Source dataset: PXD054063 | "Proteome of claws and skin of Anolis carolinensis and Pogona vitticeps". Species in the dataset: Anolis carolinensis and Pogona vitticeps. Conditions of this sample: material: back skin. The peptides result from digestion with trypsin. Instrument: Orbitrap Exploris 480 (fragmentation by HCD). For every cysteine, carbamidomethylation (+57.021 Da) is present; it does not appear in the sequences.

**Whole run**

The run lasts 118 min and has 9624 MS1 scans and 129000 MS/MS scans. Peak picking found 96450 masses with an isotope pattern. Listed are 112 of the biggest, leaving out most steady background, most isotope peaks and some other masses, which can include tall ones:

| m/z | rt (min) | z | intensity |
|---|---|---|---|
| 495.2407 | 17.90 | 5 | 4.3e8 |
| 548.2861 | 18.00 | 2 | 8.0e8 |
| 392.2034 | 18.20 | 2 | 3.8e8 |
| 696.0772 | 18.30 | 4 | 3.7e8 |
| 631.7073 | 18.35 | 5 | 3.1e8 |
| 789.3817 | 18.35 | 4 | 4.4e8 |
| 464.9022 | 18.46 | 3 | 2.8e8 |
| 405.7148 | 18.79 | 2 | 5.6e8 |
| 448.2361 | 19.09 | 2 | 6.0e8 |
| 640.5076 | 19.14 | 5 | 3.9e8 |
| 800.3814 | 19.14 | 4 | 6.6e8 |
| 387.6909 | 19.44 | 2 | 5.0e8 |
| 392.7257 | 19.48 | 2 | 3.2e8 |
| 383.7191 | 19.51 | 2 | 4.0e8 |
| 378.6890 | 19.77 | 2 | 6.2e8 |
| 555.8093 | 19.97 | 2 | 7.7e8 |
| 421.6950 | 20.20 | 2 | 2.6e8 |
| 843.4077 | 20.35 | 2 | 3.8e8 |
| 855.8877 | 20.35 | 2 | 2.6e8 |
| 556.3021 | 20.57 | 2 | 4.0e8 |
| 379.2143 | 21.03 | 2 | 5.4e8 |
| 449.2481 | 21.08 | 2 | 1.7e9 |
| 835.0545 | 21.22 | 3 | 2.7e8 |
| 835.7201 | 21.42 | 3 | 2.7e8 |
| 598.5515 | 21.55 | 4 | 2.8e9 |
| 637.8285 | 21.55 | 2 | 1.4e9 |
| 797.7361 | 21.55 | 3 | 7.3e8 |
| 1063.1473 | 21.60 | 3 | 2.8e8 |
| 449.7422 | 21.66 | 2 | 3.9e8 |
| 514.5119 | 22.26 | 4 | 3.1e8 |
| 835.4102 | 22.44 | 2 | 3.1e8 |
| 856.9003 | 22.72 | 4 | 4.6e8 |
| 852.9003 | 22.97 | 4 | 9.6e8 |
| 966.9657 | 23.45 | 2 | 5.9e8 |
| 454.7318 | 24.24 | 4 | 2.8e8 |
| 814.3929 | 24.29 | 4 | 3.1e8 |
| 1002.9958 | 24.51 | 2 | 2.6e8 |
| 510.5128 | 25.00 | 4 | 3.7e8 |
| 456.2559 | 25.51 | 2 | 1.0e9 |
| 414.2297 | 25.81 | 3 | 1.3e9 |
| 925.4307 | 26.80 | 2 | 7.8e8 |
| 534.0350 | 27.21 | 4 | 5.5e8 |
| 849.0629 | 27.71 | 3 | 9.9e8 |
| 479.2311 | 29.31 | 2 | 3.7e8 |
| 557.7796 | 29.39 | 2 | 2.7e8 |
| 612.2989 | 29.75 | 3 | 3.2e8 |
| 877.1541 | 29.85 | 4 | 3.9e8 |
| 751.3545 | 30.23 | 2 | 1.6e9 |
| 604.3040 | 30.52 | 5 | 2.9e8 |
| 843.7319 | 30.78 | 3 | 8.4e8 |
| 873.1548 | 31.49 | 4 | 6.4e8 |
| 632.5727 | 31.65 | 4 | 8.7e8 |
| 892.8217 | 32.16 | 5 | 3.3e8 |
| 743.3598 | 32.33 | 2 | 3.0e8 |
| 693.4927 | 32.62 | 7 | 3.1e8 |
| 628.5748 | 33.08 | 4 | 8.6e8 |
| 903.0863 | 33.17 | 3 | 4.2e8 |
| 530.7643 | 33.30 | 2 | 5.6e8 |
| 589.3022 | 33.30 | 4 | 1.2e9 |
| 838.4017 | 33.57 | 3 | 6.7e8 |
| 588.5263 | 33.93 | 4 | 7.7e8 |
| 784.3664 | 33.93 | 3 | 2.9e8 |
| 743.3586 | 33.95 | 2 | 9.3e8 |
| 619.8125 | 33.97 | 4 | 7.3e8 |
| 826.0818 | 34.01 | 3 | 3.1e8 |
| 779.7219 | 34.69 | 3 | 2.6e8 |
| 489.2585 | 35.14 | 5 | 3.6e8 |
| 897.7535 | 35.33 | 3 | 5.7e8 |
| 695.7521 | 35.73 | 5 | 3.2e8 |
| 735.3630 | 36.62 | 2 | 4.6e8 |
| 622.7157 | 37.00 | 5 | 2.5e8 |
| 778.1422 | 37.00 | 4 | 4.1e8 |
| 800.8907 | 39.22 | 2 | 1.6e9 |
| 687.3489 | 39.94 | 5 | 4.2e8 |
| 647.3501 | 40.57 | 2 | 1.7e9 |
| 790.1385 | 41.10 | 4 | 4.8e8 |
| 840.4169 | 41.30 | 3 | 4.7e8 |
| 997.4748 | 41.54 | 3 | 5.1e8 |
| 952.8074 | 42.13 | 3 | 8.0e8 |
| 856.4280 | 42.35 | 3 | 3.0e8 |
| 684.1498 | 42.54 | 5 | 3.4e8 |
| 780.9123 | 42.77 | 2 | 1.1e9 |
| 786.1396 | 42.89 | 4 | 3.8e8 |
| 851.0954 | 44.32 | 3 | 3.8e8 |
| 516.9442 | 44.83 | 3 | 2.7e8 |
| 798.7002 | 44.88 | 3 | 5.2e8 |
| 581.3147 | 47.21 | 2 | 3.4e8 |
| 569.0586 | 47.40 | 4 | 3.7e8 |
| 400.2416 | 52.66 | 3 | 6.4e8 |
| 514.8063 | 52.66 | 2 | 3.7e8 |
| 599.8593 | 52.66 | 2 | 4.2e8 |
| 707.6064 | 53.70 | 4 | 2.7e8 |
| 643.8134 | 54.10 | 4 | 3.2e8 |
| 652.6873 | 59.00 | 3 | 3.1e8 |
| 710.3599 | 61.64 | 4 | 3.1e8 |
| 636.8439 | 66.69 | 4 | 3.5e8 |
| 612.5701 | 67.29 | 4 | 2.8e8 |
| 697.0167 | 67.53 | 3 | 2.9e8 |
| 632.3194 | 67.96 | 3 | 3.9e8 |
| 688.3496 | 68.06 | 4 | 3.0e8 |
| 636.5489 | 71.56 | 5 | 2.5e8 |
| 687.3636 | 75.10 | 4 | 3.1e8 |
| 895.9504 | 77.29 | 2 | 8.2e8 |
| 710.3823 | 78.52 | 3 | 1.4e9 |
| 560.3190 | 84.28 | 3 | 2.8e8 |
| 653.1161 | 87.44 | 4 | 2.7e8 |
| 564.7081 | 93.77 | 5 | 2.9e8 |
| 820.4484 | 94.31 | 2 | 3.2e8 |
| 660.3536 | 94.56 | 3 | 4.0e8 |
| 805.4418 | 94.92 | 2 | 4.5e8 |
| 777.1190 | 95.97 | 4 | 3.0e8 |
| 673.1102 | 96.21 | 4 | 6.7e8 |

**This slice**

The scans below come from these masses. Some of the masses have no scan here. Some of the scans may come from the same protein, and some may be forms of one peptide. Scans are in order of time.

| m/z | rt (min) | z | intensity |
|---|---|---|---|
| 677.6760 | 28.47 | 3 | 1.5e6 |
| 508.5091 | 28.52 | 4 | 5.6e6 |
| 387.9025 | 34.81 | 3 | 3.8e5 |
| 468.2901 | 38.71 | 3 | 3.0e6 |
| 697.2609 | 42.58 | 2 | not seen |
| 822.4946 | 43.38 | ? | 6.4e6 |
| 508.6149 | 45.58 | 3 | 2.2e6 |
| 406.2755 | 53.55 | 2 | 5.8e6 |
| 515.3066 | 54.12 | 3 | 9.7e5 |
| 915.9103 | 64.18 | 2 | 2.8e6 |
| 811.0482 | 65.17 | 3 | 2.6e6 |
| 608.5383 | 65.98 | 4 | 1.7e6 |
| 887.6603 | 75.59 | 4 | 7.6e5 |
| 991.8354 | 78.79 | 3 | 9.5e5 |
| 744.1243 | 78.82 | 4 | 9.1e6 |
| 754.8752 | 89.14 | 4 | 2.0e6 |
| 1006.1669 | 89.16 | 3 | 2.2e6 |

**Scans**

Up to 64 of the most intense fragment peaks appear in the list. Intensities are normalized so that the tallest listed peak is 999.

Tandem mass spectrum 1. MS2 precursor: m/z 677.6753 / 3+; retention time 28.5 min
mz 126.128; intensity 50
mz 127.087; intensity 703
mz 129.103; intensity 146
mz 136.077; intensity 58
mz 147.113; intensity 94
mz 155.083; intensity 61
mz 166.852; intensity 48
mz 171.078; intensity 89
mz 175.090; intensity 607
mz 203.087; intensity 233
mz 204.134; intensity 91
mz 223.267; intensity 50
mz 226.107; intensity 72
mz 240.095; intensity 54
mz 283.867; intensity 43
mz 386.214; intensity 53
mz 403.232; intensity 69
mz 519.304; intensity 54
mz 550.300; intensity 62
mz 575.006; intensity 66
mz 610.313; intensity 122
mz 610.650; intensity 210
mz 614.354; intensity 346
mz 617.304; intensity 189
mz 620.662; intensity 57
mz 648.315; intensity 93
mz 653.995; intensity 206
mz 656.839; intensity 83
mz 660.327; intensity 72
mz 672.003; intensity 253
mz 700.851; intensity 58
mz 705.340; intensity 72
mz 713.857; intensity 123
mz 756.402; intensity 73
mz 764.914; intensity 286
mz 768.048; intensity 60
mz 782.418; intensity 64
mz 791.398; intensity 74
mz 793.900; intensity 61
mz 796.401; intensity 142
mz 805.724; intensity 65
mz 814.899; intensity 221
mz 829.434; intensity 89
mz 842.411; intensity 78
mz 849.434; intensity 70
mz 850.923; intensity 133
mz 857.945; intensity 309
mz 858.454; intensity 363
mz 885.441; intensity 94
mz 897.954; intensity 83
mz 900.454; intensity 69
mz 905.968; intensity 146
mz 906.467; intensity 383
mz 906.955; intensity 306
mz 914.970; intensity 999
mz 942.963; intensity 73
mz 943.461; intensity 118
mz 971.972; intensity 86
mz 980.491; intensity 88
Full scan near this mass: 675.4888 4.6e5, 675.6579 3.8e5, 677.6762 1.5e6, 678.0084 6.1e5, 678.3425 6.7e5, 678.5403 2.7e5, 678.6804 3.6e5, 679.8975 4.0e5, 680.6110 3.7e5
Marked peaks: 914.97 y17 2+; 175.09 a2; 906.47 y17-NH3 2+; 858.45 y16 2+ iso1; 614.35 y11 2+; 857.95 y16 2+; 764.91 y14 2+; 672.00 precursor-NH3 3+; 203.09 b2; 814.90 b15 2+; 610.65 y17 3+ iso1; 654.00 y18 3+; 905.97 y17-H2O 2+; 129.10 y1-H2O; 610.31 y17 3+; 943.46 b18 2+ iso1; 147.11 y1; 204.13 y2; 829.43 y15 2+; 980.49 y18 2+; 971.97 y18-NH3 2+; 756.40 y7-NH3; 942.96 b18 2+; 849.43 y16-NH3 2+; 403.23 y4
Leading candidate: AMNGESVDGRQIRVDQAGK 0.99
Source protein: Cold-inducible RNA-binding protein-like (LOC110081132, A0A6J0U042)

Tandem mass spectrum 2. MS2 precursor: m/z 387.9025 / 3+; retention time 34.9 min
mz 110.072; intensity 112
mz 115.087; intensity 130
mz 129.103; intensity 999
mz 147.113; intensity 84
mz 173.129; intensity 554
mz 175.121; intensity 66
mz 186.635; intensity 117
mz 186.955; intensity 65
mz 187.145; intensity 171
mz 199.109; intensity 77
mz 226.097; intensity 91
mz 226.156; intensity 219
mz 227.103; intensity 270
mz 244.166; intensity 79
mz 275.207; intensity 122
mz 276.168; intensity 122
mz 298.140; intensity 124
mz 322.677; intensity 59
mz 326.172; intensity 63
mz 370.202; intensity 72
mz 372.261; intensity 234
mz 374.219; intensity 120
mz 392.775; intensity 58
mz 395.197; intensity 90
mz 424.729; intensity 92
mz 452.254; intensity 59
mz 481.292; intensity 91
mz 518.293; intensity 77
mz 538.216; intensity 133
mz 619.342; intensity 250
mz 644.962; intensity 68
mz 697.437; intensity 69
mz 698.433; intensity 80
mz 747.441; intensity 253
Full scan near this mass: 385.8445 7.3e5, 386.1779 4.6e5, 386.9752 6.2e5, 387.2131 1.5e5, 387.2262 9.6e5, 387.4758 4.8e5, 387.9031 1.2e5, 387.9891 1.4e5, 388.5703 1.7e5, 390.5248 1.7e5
Marked peaks: 173.13 a2; 747.44 y6; 619.34 y5; 276.17 y2; 374.22 y6 2+; 481.29 y8 2+; 518.29 y4; 175.12 y1
Leading candidate: TVTIKTIETR 0.99
Source protein: Desmin (DES, A0A6J0THG0)

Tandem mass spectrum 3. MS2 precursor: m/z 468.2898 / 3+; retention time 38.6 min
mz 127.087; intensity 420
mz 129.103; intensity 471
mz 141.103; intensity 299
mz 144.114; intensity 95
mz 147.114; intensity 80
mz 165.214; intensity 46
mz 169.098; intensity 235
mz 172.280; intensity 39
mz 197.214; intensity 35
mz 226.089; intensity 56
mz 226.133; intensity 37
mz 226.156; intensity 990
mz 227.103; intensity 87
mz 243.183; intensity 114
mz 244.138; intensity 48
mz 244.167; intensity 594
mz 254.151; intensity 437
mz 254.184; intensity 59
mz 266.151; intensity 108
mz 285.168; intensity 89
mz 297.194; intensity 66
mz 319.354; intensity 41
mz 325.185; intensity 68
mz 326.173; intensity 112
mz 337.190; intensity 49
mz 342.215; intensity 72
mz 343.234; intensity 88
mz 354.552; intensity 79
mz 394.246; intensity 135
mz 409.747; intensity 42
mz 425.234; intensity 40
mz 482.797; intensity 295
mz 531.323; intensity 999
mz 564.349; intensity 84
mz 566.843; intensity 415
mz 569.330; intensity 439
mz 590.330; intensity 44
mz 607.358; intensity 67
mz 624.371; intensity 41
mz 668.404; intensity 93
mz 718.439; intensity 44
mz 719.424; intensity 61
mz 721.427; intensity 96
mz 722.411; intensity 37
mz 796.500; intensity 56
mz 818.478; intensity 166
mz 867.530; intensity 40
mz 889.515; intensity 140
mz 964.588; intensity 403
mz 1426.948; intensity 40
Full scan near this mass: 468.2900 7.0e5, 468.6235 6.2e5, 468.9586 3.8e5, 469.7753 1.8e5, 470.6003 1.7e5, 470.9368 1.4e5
Marked peaks: 531.32 y10 2+; 226.16 KP internal; 129.10 y1-H2O; 254.15 b3-NH3; 127.09 b3-H2O 2+; 566.84 y11 2+; 964.59 y9; 141.10 AP-CO internal; 482.80 y9 2+; 169.10 AP internal; 394.25 PPAK internal; 243.18 a3; 266.15 APP internal; 668.40 y6; 147.11 y1; 342.22 b4; 325.19 b4-NH3; 607.36 b7; 796.50 y7; 590.33 b7-NH3; 867.53 y8
Leading candidate: AKAAPPAKPAQPKK 0.95
Source protein: Bromodomain-containing protein 3 isoform X1 (BRD3, A0ABM5F6X5)

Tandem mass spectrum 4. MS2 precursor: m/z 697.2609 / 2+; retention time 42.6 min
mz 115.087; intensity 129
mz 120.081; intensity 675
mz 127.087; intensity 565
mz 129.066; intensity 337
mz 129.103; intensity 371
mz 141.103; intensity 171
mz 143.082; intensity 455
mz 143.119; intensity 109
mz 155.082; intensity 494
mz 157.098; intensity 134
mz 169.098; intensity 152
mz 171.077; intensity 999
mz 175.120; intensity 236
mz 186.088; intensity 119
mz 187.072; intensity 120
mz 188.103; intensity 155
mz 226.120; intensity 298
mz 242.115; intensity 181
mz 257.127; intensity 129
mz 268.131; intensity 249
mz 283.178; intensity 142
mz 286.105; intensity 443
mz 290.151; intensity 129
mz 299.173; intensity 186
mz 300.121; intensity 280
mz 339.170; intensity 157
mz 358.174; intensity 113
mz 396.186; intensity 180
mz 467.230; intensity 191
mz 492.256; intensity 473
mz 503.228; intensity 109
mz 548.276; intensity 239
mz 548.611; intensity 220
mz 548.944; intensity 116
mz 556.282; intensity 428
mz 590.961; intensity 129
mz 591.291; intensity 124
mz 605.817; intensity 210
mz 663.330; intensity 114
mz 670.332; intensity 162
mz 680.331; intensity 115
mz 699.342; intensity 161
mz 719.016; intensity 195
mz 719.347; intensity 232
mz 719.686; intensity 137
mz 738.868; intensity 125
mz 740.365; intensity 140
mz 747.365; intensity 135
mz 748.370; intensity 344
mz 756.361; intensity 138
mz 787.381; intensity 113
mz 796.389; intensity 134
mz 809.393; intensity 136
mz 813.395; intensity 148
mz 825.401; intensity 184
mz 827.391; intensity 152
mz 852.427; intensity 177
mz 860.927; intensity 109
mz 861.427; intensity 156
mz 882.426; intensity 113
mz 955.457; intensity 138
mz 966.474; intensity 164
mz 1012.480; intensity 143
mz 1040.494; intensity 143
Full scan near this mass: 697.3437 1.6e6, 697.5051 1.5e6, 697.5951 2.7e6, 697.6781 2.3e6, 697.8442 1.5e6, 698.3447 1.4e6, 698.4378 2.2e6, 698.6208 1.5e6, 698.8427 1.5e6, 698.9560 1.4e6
Marked peaks: no ion series assigned
Leading candidate: unassigned

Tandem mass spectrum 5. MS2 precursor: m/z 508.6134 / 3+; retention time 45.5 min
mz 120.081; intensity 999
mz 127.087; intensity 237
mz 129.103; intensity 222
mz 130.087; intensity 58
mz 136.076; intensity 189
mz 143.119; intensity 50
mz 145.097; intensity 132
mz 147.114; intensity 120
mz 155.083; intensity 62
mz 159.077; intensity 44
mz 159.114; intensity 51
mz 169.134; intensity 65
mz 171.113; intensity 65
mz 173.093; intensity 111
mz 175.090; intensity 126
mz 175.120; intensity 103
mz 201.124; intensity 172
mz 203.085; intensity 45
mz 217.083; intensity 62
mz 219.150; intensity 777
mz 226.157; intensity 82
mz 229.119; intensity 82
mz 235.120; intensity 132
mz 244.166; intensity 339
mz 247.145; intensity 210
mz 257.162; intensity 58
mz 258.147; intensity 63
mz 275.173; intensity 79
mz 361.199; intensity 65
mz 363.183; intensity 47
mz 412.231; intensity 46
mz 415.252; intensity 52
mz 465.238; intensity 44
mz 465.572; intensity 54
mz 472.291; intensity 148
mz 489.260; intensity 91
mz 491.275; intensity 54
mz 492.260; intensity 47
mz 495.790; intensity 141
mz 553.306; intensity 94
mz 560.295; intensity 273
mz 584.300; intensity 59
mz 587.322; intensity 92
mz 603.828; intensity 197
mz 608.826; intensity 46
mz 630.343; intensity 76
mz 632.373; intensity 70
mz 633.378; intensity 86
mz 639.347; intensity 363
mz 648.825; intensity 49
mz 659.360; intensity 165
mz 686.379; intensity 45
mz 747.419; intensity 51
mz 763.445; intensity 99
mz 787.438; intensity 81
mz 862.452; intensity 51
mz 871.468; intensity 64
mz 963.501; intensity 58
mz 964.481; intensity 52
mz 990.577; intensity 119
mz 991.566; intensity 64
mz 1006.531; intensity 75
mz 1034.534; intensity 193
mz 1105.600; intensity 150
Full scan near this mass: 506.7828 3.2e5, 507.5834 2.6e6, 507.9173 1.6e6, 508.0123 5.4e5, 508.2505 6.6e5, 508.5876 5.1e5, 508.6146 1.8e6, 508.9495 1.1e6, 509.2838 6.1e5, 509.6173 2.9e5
Marked peaks: 120.08 imm. F; 219.15 a2; 639.35 y12 2+; 244.17 y2; 129.10 y1-H2O; 247.15 b2; 603.83 y11 2+; 136.08 imm. Y; 1105.60 y10; 495.79 y9 2+; 145.10 AT-CO internal; 147.11 y1; 990.58 y9; 173.09 AT internal; 763.45 y6; 553.31 y10 2+; 226.16 y2-H2O; 630.34 y12-H2O 2+; 171.11 VA internal; 155.08 AT-H2O internal; 217.08 TD internal; 130.09 y1-NH3; 143.12 VA-CO internal
Leading candidate: FVATDGGITRVYPK 0.99
Source protein: Voltage-dependent calcium channel subunit alpha-2/delta-1 isoform X1 (CACNA2D1, A0ABM5GGN8)

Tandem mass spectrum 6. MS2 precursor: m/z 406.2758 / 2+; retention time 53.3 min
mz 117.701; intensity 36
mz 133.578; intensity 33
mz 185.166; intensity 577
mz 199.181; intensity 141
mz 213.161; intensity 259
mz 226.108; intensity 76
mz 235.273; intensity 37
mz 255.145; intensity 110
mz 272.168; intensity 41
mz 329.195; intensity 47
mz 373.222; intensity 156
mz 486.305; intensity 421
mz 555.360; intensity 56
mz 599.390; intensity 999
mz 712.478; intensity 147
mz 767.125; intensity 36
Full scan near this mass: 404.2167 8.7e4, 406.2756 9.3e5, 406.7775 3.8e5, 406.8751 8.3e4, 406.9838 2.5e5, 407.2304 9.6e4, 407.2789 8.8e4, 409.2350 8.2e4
Marked peaks: 599.39 y5; 185.17 a2; 486.31 y4; 213.16 b2; 712.48 y6
Leading candidate: VILNKPK 0.65
Source protein: C-type lectin domain-containing protein (c4h1orf87, G1KXP6, Anolis carolinensis), if the peptide is right

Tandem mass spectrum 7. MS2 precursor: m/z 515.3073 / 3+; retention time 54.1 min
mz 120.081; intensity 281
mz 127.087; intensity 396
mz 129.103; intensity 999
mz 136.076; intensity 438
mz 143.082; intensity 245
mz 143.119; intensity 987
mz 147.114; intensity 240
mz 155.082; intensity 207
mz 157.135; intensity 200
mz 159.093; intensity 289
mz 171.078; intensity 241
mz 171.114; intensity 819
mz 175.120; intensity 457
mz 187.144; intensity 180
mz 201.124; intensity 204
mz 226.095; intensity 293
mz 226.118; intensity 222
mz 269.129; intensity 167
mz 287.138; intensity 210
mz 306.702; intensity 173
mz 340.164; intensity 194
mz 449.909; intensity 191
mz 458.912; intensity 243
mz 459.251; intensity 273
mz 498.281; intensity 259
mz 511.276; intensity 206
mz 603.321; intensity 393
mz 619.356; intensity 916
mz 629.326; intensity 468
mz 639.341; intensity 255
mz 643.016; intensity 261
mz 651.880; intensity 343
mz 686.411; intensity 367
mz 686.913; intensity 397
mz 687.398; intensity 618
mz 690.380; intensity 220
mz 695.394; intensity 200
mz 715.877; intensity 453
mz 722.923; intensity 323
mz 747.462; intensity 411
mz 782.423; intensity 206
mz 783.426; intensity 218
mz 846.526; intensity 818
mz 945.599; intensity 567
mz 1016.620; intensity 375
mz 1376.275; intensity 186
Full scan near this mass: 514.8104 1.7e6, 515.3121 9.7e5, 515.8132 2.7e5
Marked peaks: 143.12 a2; 619.36 y5; 171.11 b2; 846.53 y7; 687.40 y14 2+; 945.60 y8; 175.12 y1; 747.46 y6; 1016.62 y9; 651.88 y13 2+; 722.92 y15 2+; 120.08 imm. F; 143.08 AA internal; 287.14 AGGT internal
Leading candidate: VAAGGTAAVVKPIFSR 0.99
Source protein: NADH dehydrogenase [ubiquinone] 1 alpha subcomplex subunit 6 (NDUFA6, A0A6J0T871)

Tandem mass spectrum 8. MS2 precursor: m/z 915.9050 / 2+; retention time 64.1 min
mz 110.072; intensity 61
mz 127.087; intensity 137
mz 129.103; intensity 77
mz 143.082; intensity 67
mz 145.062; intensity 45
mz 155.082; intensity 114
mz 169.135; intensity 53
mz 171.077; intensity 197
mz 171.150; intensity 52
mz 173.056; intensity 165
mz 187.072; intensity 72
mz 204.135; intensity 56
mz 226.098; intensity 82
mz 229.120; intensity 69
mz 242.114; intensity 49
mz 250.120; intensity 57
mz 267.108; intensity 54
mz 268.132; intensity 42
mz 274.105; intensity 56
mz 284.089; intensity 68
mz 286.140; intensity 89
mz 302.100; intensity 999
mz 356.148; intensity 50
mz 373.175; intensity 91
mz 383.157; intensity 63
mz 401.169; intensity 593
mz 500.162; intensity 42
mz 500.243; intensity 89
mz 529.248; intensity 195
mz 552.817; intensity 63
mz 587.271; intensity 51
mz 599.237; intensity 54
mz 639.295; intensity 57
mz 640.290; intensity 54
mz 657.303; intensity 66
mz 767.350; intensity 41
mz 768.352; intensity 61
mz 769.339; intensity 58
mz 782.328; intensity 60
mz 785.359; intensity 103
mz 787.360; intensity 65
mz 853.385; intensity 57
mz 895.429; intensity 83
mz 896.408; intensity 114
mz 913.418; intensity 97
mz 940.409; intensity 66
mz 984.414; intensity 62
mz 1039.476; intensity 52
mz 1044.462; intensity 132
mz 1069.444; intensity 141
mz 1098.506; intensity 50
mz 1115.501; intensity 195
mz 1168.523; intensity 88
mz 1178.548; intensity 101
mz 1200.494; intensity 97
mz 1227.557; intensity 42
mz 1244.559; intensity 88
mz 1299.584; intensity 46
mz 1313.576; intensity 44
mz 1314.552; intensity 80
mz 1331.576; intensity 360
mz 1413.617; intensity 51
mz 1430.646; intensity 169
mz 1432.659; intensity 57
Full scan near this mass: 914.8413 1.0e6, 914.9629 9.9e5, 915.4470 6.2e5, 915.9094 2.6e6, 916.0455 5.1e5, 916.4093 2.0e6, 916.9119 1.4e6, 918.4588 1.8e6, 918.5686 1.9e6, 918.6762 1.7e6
Marked peaks: 302.10 b3; 401.17 b4; 1331.58 y11; 529.25 y4; 1115.50 y9; 1430.65 y12; 173.06 b2; 1044.46 y8; 896.41 y7-NH3; 785.36 y6; 913.42 y7; 373.18 a4; 500.24 b5; 286.14 GEV internal; 1244.56 y10; 1314.55 y11-NH3; 187.07 GE internal; 229.12 EV internal; 284.09 b3-H2O; 657.30 y5; 787.36 b8; 383.16 b4-H2O; 110.07 imm. H; 769.34 b8-H2O; 639.30 y5-H2O; 274.11 a3; 267.11 HE internal; 1413.62 y12-NH3; 587.27 b6; 145.06 a2; 1313.58 y11-H2O; 268.13 GEV-H2O internal; 767.35 y6-H2O
Leading candidate: DGEVVSEAMQQQHEML 0.99
Source protein: Desmin (DES, A0A6J0THG0)

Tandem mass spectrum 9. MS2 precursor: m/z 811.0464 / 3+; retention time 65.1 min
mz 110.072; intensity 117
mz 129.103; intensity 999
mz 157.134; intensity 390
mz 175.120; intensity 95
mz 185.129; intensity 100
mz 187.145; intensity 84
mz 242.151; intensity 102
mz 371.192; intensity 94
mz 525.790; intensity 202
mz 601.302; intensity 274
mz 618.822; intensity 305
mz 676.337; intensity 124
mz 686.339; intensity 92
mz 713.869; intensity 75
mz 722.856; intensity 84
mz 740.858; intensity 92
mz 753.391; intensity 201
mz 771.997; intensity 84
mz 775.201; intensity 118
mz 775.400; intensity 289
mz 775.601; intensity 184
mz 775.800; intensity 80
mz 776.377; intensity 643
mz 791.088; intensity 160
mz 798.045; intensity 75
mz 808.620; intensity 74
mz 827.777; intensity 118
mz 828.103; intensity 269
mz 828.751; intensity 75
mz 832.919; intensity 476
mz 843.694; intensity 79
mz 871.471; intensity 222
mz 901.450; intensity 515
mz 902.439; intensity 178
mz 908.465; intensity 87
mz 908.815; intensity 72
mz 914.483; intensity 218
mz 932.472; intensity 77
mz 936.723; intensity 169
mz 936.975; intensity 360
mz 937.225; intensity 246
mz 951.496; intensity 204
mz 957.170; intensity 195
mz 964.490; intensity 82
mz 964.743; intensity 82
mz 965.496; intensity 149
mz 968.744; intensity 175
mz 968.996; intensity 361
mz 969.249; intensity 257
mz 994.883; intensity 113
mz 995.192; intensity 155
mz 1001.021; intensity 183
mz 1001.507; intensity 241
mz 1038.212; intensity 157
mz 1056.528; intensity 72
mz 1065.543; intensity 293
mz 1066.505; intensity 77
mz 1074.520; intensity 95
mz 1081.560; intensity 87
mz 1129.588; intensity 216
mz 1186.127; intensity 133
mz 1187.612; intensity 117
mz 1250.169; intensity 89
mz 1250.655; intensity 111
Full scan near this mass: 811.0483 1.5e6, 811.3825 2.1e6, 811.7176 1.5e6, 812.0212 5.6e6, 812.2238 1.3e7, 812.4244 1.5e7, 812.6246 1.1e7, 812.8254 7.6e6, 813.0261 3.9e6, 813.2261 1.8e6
Compared with scan 8, the neutral mass is about 600.32 Da heavier. Shifted by that mass: that scan's b3 to 902.44 (b8 here), b4 to 1001.51 (b9 here), b6 to 1187.61 (b11 here).
Marked peaks: 1001.51 b9; 902.44 b8; 1187.61 b11; 110.07 imm. H; 187.15 a2
Leading candidate: TIETRDGEVVSEAMQQQHEML 0.50
Source protein: Desmin (DES, A0A6J0THG0), if the peptide is right

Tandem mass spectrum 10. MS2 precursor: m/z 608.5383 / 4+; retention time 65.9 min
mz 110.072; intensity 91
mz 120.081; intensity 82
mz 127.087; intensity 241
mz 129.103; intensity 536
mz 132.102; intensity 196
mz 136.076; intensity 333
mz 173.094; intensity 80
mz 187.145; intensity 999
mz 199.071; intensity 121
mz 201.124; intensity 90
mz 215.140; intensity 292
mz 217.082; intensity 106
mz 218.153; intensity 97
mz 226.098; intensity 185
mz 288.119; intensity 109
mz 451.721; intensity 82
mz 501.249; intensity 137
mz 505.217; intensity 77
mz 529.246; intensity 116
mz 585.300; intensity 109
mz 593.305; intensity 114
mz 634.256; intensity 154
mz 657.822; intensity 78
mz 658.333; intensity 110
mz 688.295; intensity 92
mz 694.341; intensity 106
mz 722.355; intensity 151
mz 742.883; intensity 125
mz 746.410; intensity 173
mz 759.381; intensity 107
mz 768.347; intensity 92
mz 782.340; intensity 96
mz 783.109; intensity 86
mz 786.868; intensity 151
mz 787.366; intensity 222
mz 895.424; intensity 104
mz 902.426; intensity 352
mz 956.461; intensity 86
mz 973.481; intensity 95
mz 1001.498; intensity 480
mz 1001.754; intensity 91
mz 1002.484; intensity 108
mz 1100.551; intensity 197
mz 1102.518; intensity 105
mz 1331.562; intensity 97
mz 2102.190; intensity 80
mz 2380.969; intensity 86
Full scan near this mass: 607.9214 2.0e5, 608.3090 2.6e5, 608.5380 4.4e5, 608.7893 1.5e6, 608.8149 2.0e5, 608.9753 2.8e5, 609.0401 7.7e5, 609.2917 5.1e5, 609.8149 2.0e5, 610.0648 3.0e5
Compared with scan 8, this peptide measures about 600.33 Da heavier. The peaks in common include that scan's y4 and y11. Shifted by that mass: that scan's b3 to 902.43 (b8 here), b4 to 1001.50 (b9 here), b5 to 1100.55 (b10 here).
Marked peaks: 187.15 a2; 1001.50 b9; 902.43 b8; 215.14 b2; 1100.55 b10; 132.10 y1; 501.25 b9 2+; 199.07 SE-H2O internal; 529.25 y4; 585.30 b11-H2O 2+; 288.12 SEA internal; 217.08 SE internal; 694.34 b13 2+; 895.42 y7-H2O; 1331.56 y11; 768.35 y6-NH3; 110.07 imm. H; 451.72 b8 2+
Leading candidate: TIETRDGEVVSEAMQQQHEML 0.90
Source protein: Desmin (DES, A0A6J0THG0)

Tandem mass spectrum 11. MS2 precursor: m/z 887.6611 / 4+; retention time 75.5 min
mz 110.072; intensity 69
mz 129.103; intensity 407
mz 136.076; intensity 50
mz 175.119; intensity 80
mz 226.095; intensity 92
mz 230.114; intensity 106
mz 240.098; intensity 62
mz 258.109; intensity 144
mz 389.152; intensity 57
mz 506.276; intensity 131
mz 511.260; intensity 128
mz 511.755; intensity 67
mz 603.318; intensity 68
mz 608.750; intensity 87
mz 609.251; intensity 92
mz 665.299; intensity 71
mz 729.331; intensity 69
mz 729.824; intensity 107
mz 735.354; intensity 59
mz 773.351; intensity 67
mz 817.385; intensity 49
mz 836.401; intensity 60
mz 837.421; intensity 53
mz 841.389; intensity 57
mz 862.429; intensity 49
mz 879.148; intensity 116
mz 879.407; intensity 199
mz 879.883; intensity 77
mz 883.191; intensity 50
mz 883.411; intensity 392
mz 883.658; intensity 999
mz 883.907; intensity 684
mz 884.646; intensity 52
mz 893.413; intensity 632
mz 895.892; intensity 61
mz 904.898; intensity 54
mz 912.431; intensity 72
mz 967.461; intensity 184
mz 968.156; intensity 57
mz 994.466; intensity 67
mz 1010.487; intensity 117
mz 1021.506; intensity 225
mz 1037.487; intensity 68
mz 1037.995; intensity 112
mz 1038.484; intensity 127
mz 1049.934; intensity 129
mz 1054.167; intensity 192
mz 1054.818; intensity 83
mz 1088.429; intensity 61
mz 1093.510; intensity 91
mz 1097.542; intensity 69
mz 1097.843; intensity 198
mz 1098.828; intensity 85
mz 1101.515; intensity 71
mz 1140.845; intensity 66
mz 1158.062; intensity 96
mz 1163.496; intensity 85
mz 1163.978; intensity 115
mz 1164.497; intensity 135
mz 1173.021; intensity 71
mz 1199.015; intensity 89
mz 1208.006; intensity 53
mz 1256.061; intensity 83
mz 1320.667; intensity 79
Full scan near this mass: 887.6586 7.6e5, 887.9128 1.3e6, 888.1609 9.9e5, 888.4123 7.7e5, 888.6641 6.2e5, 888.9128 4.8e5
Marked peaks: 883.66 precursor-NH3 4+ iso1; 883.91 precursor-NH3 4+ iso2; 893.41 y8; 883.41 precursor-NH3 4+; 1021.51 y9; 258.11 b2; 506.28 y4; 511.26 y9 2+; 1038.00 y18 2+ iso1; 230.11 a2; 1158.06 y20 2+; 609.25 b9-NH3 2+ iso1; 1199.02 b19-NH3 2+; 608.75 b9-NH3 2+; 1163.50 b18-NH3 2+; 175.12 y1; 1320.67 y12; 912.43 y16 2+; 1101.52 y19 2+; 665.30 b10-NH3 2+; 110.07 imm. H; 729.33 b11-NH3 2+; 603.32 y11 2+; 1037.49 y18 2+; 240.10 b2-H2O; 1088.43 b8-NH3; 836.40 y7; 735.35 y6; 389.15 b3; 904.90 b14-NH3 2+; 136.08 imm. Y
Leading candidate: QEMMEYRHQIQSYTCEIDALKGTNDSLMR 0.99
Source protein: Desmin (DES, A0A6J0THG0)

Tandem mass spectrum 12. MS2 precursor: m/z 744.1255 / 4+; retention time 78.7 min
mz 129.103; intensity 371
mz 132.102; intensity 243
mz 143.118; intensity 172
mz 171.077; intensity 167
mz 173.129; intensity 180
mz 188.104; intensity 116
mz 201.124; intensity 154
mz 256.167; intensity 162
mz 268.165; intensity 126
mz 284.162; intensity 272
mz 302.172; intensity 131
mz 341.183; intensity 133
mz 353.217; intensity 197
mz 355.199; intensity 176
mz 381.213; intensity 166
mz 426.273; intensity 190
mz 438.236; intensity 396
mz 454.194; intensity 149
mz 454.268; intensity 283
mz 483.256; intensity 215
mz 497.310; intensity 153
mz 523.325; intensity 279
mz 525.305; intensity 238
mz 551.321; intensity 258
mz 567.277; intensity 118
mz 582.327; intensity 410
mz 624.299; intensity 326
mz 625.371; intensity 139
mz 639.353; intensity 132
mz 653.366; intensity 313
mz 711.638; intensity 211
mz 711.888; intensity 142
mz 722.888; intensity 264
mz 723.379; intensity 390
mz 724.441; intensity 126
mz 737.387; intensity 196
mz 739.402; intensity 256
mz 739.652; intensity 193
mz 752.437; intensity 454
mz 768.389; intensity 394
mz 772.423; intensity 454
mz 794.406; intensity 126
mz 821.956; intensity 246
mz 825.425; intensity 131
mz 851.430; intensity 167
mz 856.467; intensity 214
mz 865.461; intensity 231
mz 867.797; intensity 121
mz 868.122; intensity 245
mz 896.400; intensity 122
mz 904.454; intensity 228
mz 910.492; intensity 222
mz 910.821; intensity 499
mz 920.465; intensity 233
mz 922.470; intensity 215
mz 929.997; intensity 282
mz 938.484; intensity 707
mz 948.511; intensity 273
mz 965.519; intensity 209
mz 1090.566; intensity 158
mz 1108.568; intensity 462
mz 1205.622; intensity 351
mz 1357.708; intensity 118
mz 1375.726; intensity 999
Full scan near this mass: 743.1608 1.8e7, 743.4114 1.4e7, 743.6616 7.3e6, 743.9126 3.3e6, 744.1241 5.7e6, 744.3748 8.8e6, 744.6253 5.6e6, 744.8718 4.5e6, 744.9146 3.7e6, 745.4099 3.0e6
Compared with scan 10, this peptide measures about 542.35 Da heavier. The peaks in common include that scan's y1. Moved by the same mass, divided by the ion's charge: that scan's b8 2+ to 722.89 (b13 2+ here), b9 2+ to 772.42 (b14 2+ here), b13 2+ to 965.52 (b18 2+ here).
Marked peaks: 772.42 b14 2+; 930.00 b17 2+; 284.16 b3-H2O; 722.89 b13 2+; 821.96 b15 2+; 132.10 y1; 904.45 b24 3+; 856.47 b16-H2O 2+; 965.52 b18 2+; 173.13 a2; 201.12 b2; 302.17 b3; 896.40 y7-NH3
Leading candidate: TVTIKTIETRDGEVVSEAMQQQHEML 0.90
Source protein: Desmin (DES, A0A6J0THG0)

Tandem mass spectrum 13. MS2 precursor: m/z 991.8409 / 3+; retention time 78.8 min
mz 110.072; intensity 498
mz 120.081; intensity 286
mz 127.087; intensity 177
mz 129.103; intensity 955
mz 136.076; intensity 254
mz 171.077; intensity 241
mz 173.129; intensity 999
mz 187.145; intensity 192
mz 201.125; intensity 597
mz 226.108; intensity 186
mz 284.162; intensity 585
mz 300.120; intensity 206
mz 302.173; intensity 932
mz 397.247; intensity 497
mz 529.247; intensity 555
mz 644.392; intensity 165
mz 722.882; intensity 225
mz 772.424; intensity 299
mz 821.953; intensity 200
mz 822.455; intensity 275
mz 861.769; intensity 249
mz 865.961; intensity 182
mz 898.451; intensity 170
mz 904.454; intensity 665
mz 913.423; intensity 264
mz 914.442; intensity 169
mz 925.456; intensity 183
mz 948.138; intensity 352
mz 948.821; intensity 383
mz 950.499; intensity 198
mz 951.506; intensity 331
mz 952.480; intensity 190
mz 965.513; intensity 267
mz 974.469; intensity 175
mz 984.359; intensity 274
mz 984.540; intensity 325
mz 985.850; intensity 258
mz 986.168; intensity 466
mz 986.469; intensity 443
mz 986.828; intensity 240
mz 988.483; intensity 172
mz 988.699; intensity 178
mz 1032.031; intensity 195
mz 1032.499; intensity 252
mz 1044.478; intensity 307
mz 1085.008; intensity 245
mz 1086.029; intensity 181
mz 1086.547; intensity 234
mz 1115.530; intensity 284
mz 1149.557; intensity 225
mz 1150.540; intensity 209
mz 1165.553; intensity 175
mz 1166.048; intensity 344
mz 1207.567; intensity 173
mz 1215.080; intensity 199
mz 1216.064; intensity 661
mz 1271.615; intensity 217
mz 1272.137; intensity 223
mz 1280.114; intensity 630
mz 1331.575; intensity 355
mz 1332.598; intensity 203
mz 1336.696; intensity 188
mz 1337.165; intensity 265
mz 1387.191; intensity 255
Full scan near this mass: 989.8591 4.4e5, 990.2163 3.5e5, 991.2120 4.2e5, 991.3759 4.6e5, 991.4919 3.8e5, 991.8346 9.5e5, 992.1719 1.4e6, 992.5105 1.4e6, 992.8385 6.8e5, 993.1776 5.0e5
Same neutral mass as scan 12, at another charge and at about the same time. Shared peaks include that scan's b2, b3, b13 2+, b14 2+, b15 2+ and b18 2+.
Marked peaks: 173.13 a2; 302.17 b3; 1216.06 y21 2+; 1280.11 y22 2+; 201.13 b2; 284.16 b3-H2O; 529.25 y4; 110.07 imm. H; 397.25 b4-H2O; 986.17 precursor-NH3 3+; 1331.58 y11; 1166.05 y20 2+ iso1; 1044.48 y8; 772.42 b14 2+; 822.46 b15 2+ iso1; 965.51 b18 2+; 913.42 y7; 1387.19 y24 2+; 1086.55 b20-NH3 2+; 722.88 b13 2+; 1271.62 y22-NH3 2+; 821.95 b15 2+; 1165.55 y20 2+; 1207.57 y21-NH3 2+; 644.39 b6
Leading candidate: TVTIKTIETRDGEVVSEAMQQQHEML 0.90
Source protein: Desmin (DES, A0A6J0THG0)

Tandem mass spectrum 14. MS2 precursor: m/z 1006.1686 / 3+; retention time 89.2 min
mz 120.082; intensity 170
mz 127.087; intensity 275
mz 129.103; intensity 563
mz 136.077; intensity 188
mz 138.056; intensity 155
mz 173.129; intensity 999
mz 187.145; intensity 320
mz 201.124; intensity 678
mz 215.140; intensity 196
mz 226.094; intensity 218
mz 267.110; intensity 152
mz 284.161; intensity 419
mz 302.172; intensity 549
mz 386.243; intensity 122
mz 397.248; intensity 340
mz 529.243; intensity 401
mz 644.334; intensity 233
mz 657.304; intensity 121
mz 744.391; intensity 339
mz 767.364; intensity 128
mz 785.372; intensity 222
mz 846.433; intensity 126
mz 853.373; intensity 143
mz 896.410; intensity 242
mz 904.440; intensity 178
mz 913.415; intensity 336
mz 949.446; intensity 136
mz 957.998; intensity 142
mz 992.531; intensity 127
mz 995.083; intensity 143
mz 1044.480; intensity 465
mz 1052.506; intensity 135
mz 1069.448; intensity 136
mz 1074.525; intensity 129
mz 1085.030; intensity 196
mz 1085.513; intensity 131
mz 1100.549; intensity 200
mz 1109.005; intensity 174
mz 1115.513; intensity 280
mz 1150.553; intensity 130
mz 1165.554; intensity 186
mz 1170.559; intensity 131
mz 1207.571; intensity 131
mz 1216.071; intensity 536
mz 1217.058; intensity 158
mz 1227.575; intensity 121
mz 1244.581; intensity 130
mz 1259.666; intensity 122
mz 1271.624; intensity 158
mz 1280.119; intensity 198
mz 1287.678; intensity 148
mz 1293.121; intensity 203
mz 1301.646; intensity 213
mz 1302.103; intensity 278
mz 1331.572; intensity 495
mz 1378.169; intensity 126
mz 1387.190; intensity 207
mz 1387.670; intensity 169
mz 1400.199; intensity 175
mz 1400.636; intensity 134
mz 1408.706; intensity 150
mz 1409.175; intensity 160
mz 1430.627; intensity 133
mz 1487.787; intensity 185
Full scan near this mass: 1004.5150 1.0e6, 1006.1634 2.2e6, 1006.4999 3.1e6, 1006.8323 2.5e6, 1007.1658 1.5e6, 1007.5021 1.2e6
Relative to scan 13, the neutral mass is about 42.98 Da heavier. The peaks in common include that scan's b2, b3, y4, y7, y8, y11, y20 2+ and y21 2+. Shifted by that mass, divided by the ion's charge: that scan's b13 2+ to 744.39, y24 2+ to 1408.71.
Marked peaks: 173.13 a2; 201.12 b2; 302.17 b3; 1216.07 y21 2+; 1331.57 y11; 1044.48 y8; 284.16 b3-H2O; 529.24 y4; 397.25 b4-H2O; 744.39 b13 2+; 913.42 y7; 187.15 TI-CO internal; 1115.51 y9; 896.41 y7-NH3; 785.37 y6; 1293.12 y22-NH3 2+; 215.14 TI internal; 1165.55 y20 2+; 1487.79 b13; 1109.01 y19 2+; 267.11 HE internal; 1408.71 y24 2+; 1430.63 y12; 1207.57 y21-NH3 2+; 767.36 y6-H2O; 386.24 TIK[Carbamyl] internal; 657.30 y5
Leading candidate: TVTIK[Carbamyl]TIETRDGEVVSEAMQQQHEML 0.90
Source protein: Desmin (DES, A0A6J0THG0)

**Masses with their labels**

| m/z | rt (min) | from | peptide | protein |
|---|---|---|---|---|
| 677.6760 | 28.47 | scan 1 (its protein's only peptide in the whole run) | AMNGESVDGRQIRVDQAGK | Cold-inducible RNA-binding protein-like (A0A6J0U042) (rests on one peptide) |
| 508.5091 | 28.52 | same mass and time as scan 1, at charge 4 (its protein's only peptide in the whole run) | AMNGESVDGRQIRVDQAGK | Cold-inducible RNA-binding protein-like (A0A6J0U042) (rests on one peptide) |
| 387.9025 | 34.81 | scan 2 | TVTIKTIETR | DES |
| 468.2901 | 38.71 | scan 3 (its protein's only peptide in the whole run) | AKAAPPAKPAQPKK | BRD3 (rests on one peptide) |
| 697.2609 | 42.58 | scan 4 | unknown | - |
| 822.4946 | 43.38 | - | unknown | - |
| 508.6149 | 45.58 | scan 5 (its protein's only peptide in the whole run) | FVATDGGITRVYPK | CACNA2D1 (rests on one peptide) |
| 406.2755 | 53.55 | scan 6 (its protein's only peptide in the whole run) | VILNKPK (uncertain) | c4h1orf87, if the peptide is right (rests on one peptide) |
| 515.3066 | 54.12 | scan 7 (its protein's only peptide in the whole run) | VAAGGTAAVVKPIFSR | NDUFA6 (rests on one peptide) |
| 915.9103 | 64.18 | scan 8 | DGEVVSEAMQQQHEML | DES |
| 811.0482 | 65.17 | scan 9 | TIETRDGEVVSEAMQQQHEML (uncertain) | DES, if the peptide is right |
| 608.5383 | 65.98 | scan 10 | TIETRDGEVVSEAMQQQHEML | DES |
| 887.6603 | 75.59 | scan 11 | QEMMEYRHQIQSYTCEIDALKGTNDSLMR | DES |
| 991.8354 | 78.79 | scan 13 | TVTIKTIETRDGEVVSEAMQQQHEML | DES |
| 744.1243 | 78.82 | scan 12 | TVTIKTIETRDGEVVSEAMQQQHEML | DES |
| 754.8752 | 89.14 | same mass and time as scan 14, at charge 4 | TVTIK[Carbamyl]TIETRDGEVVSEAMQQQHEML | DES |
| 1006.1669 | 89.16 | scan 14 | TVTIK[Carbamyl]TIETRDGEVVSEAMQQQHEML | DES |

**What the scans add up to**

- Scans 2, 8, 10, 11, 12, 13 and 14: 5 peptides of Desmin (DES, A0A6J0THG0). These scans cover residues 311-339 and 437-462 of its 462 residues. Scan 9 may belong here too.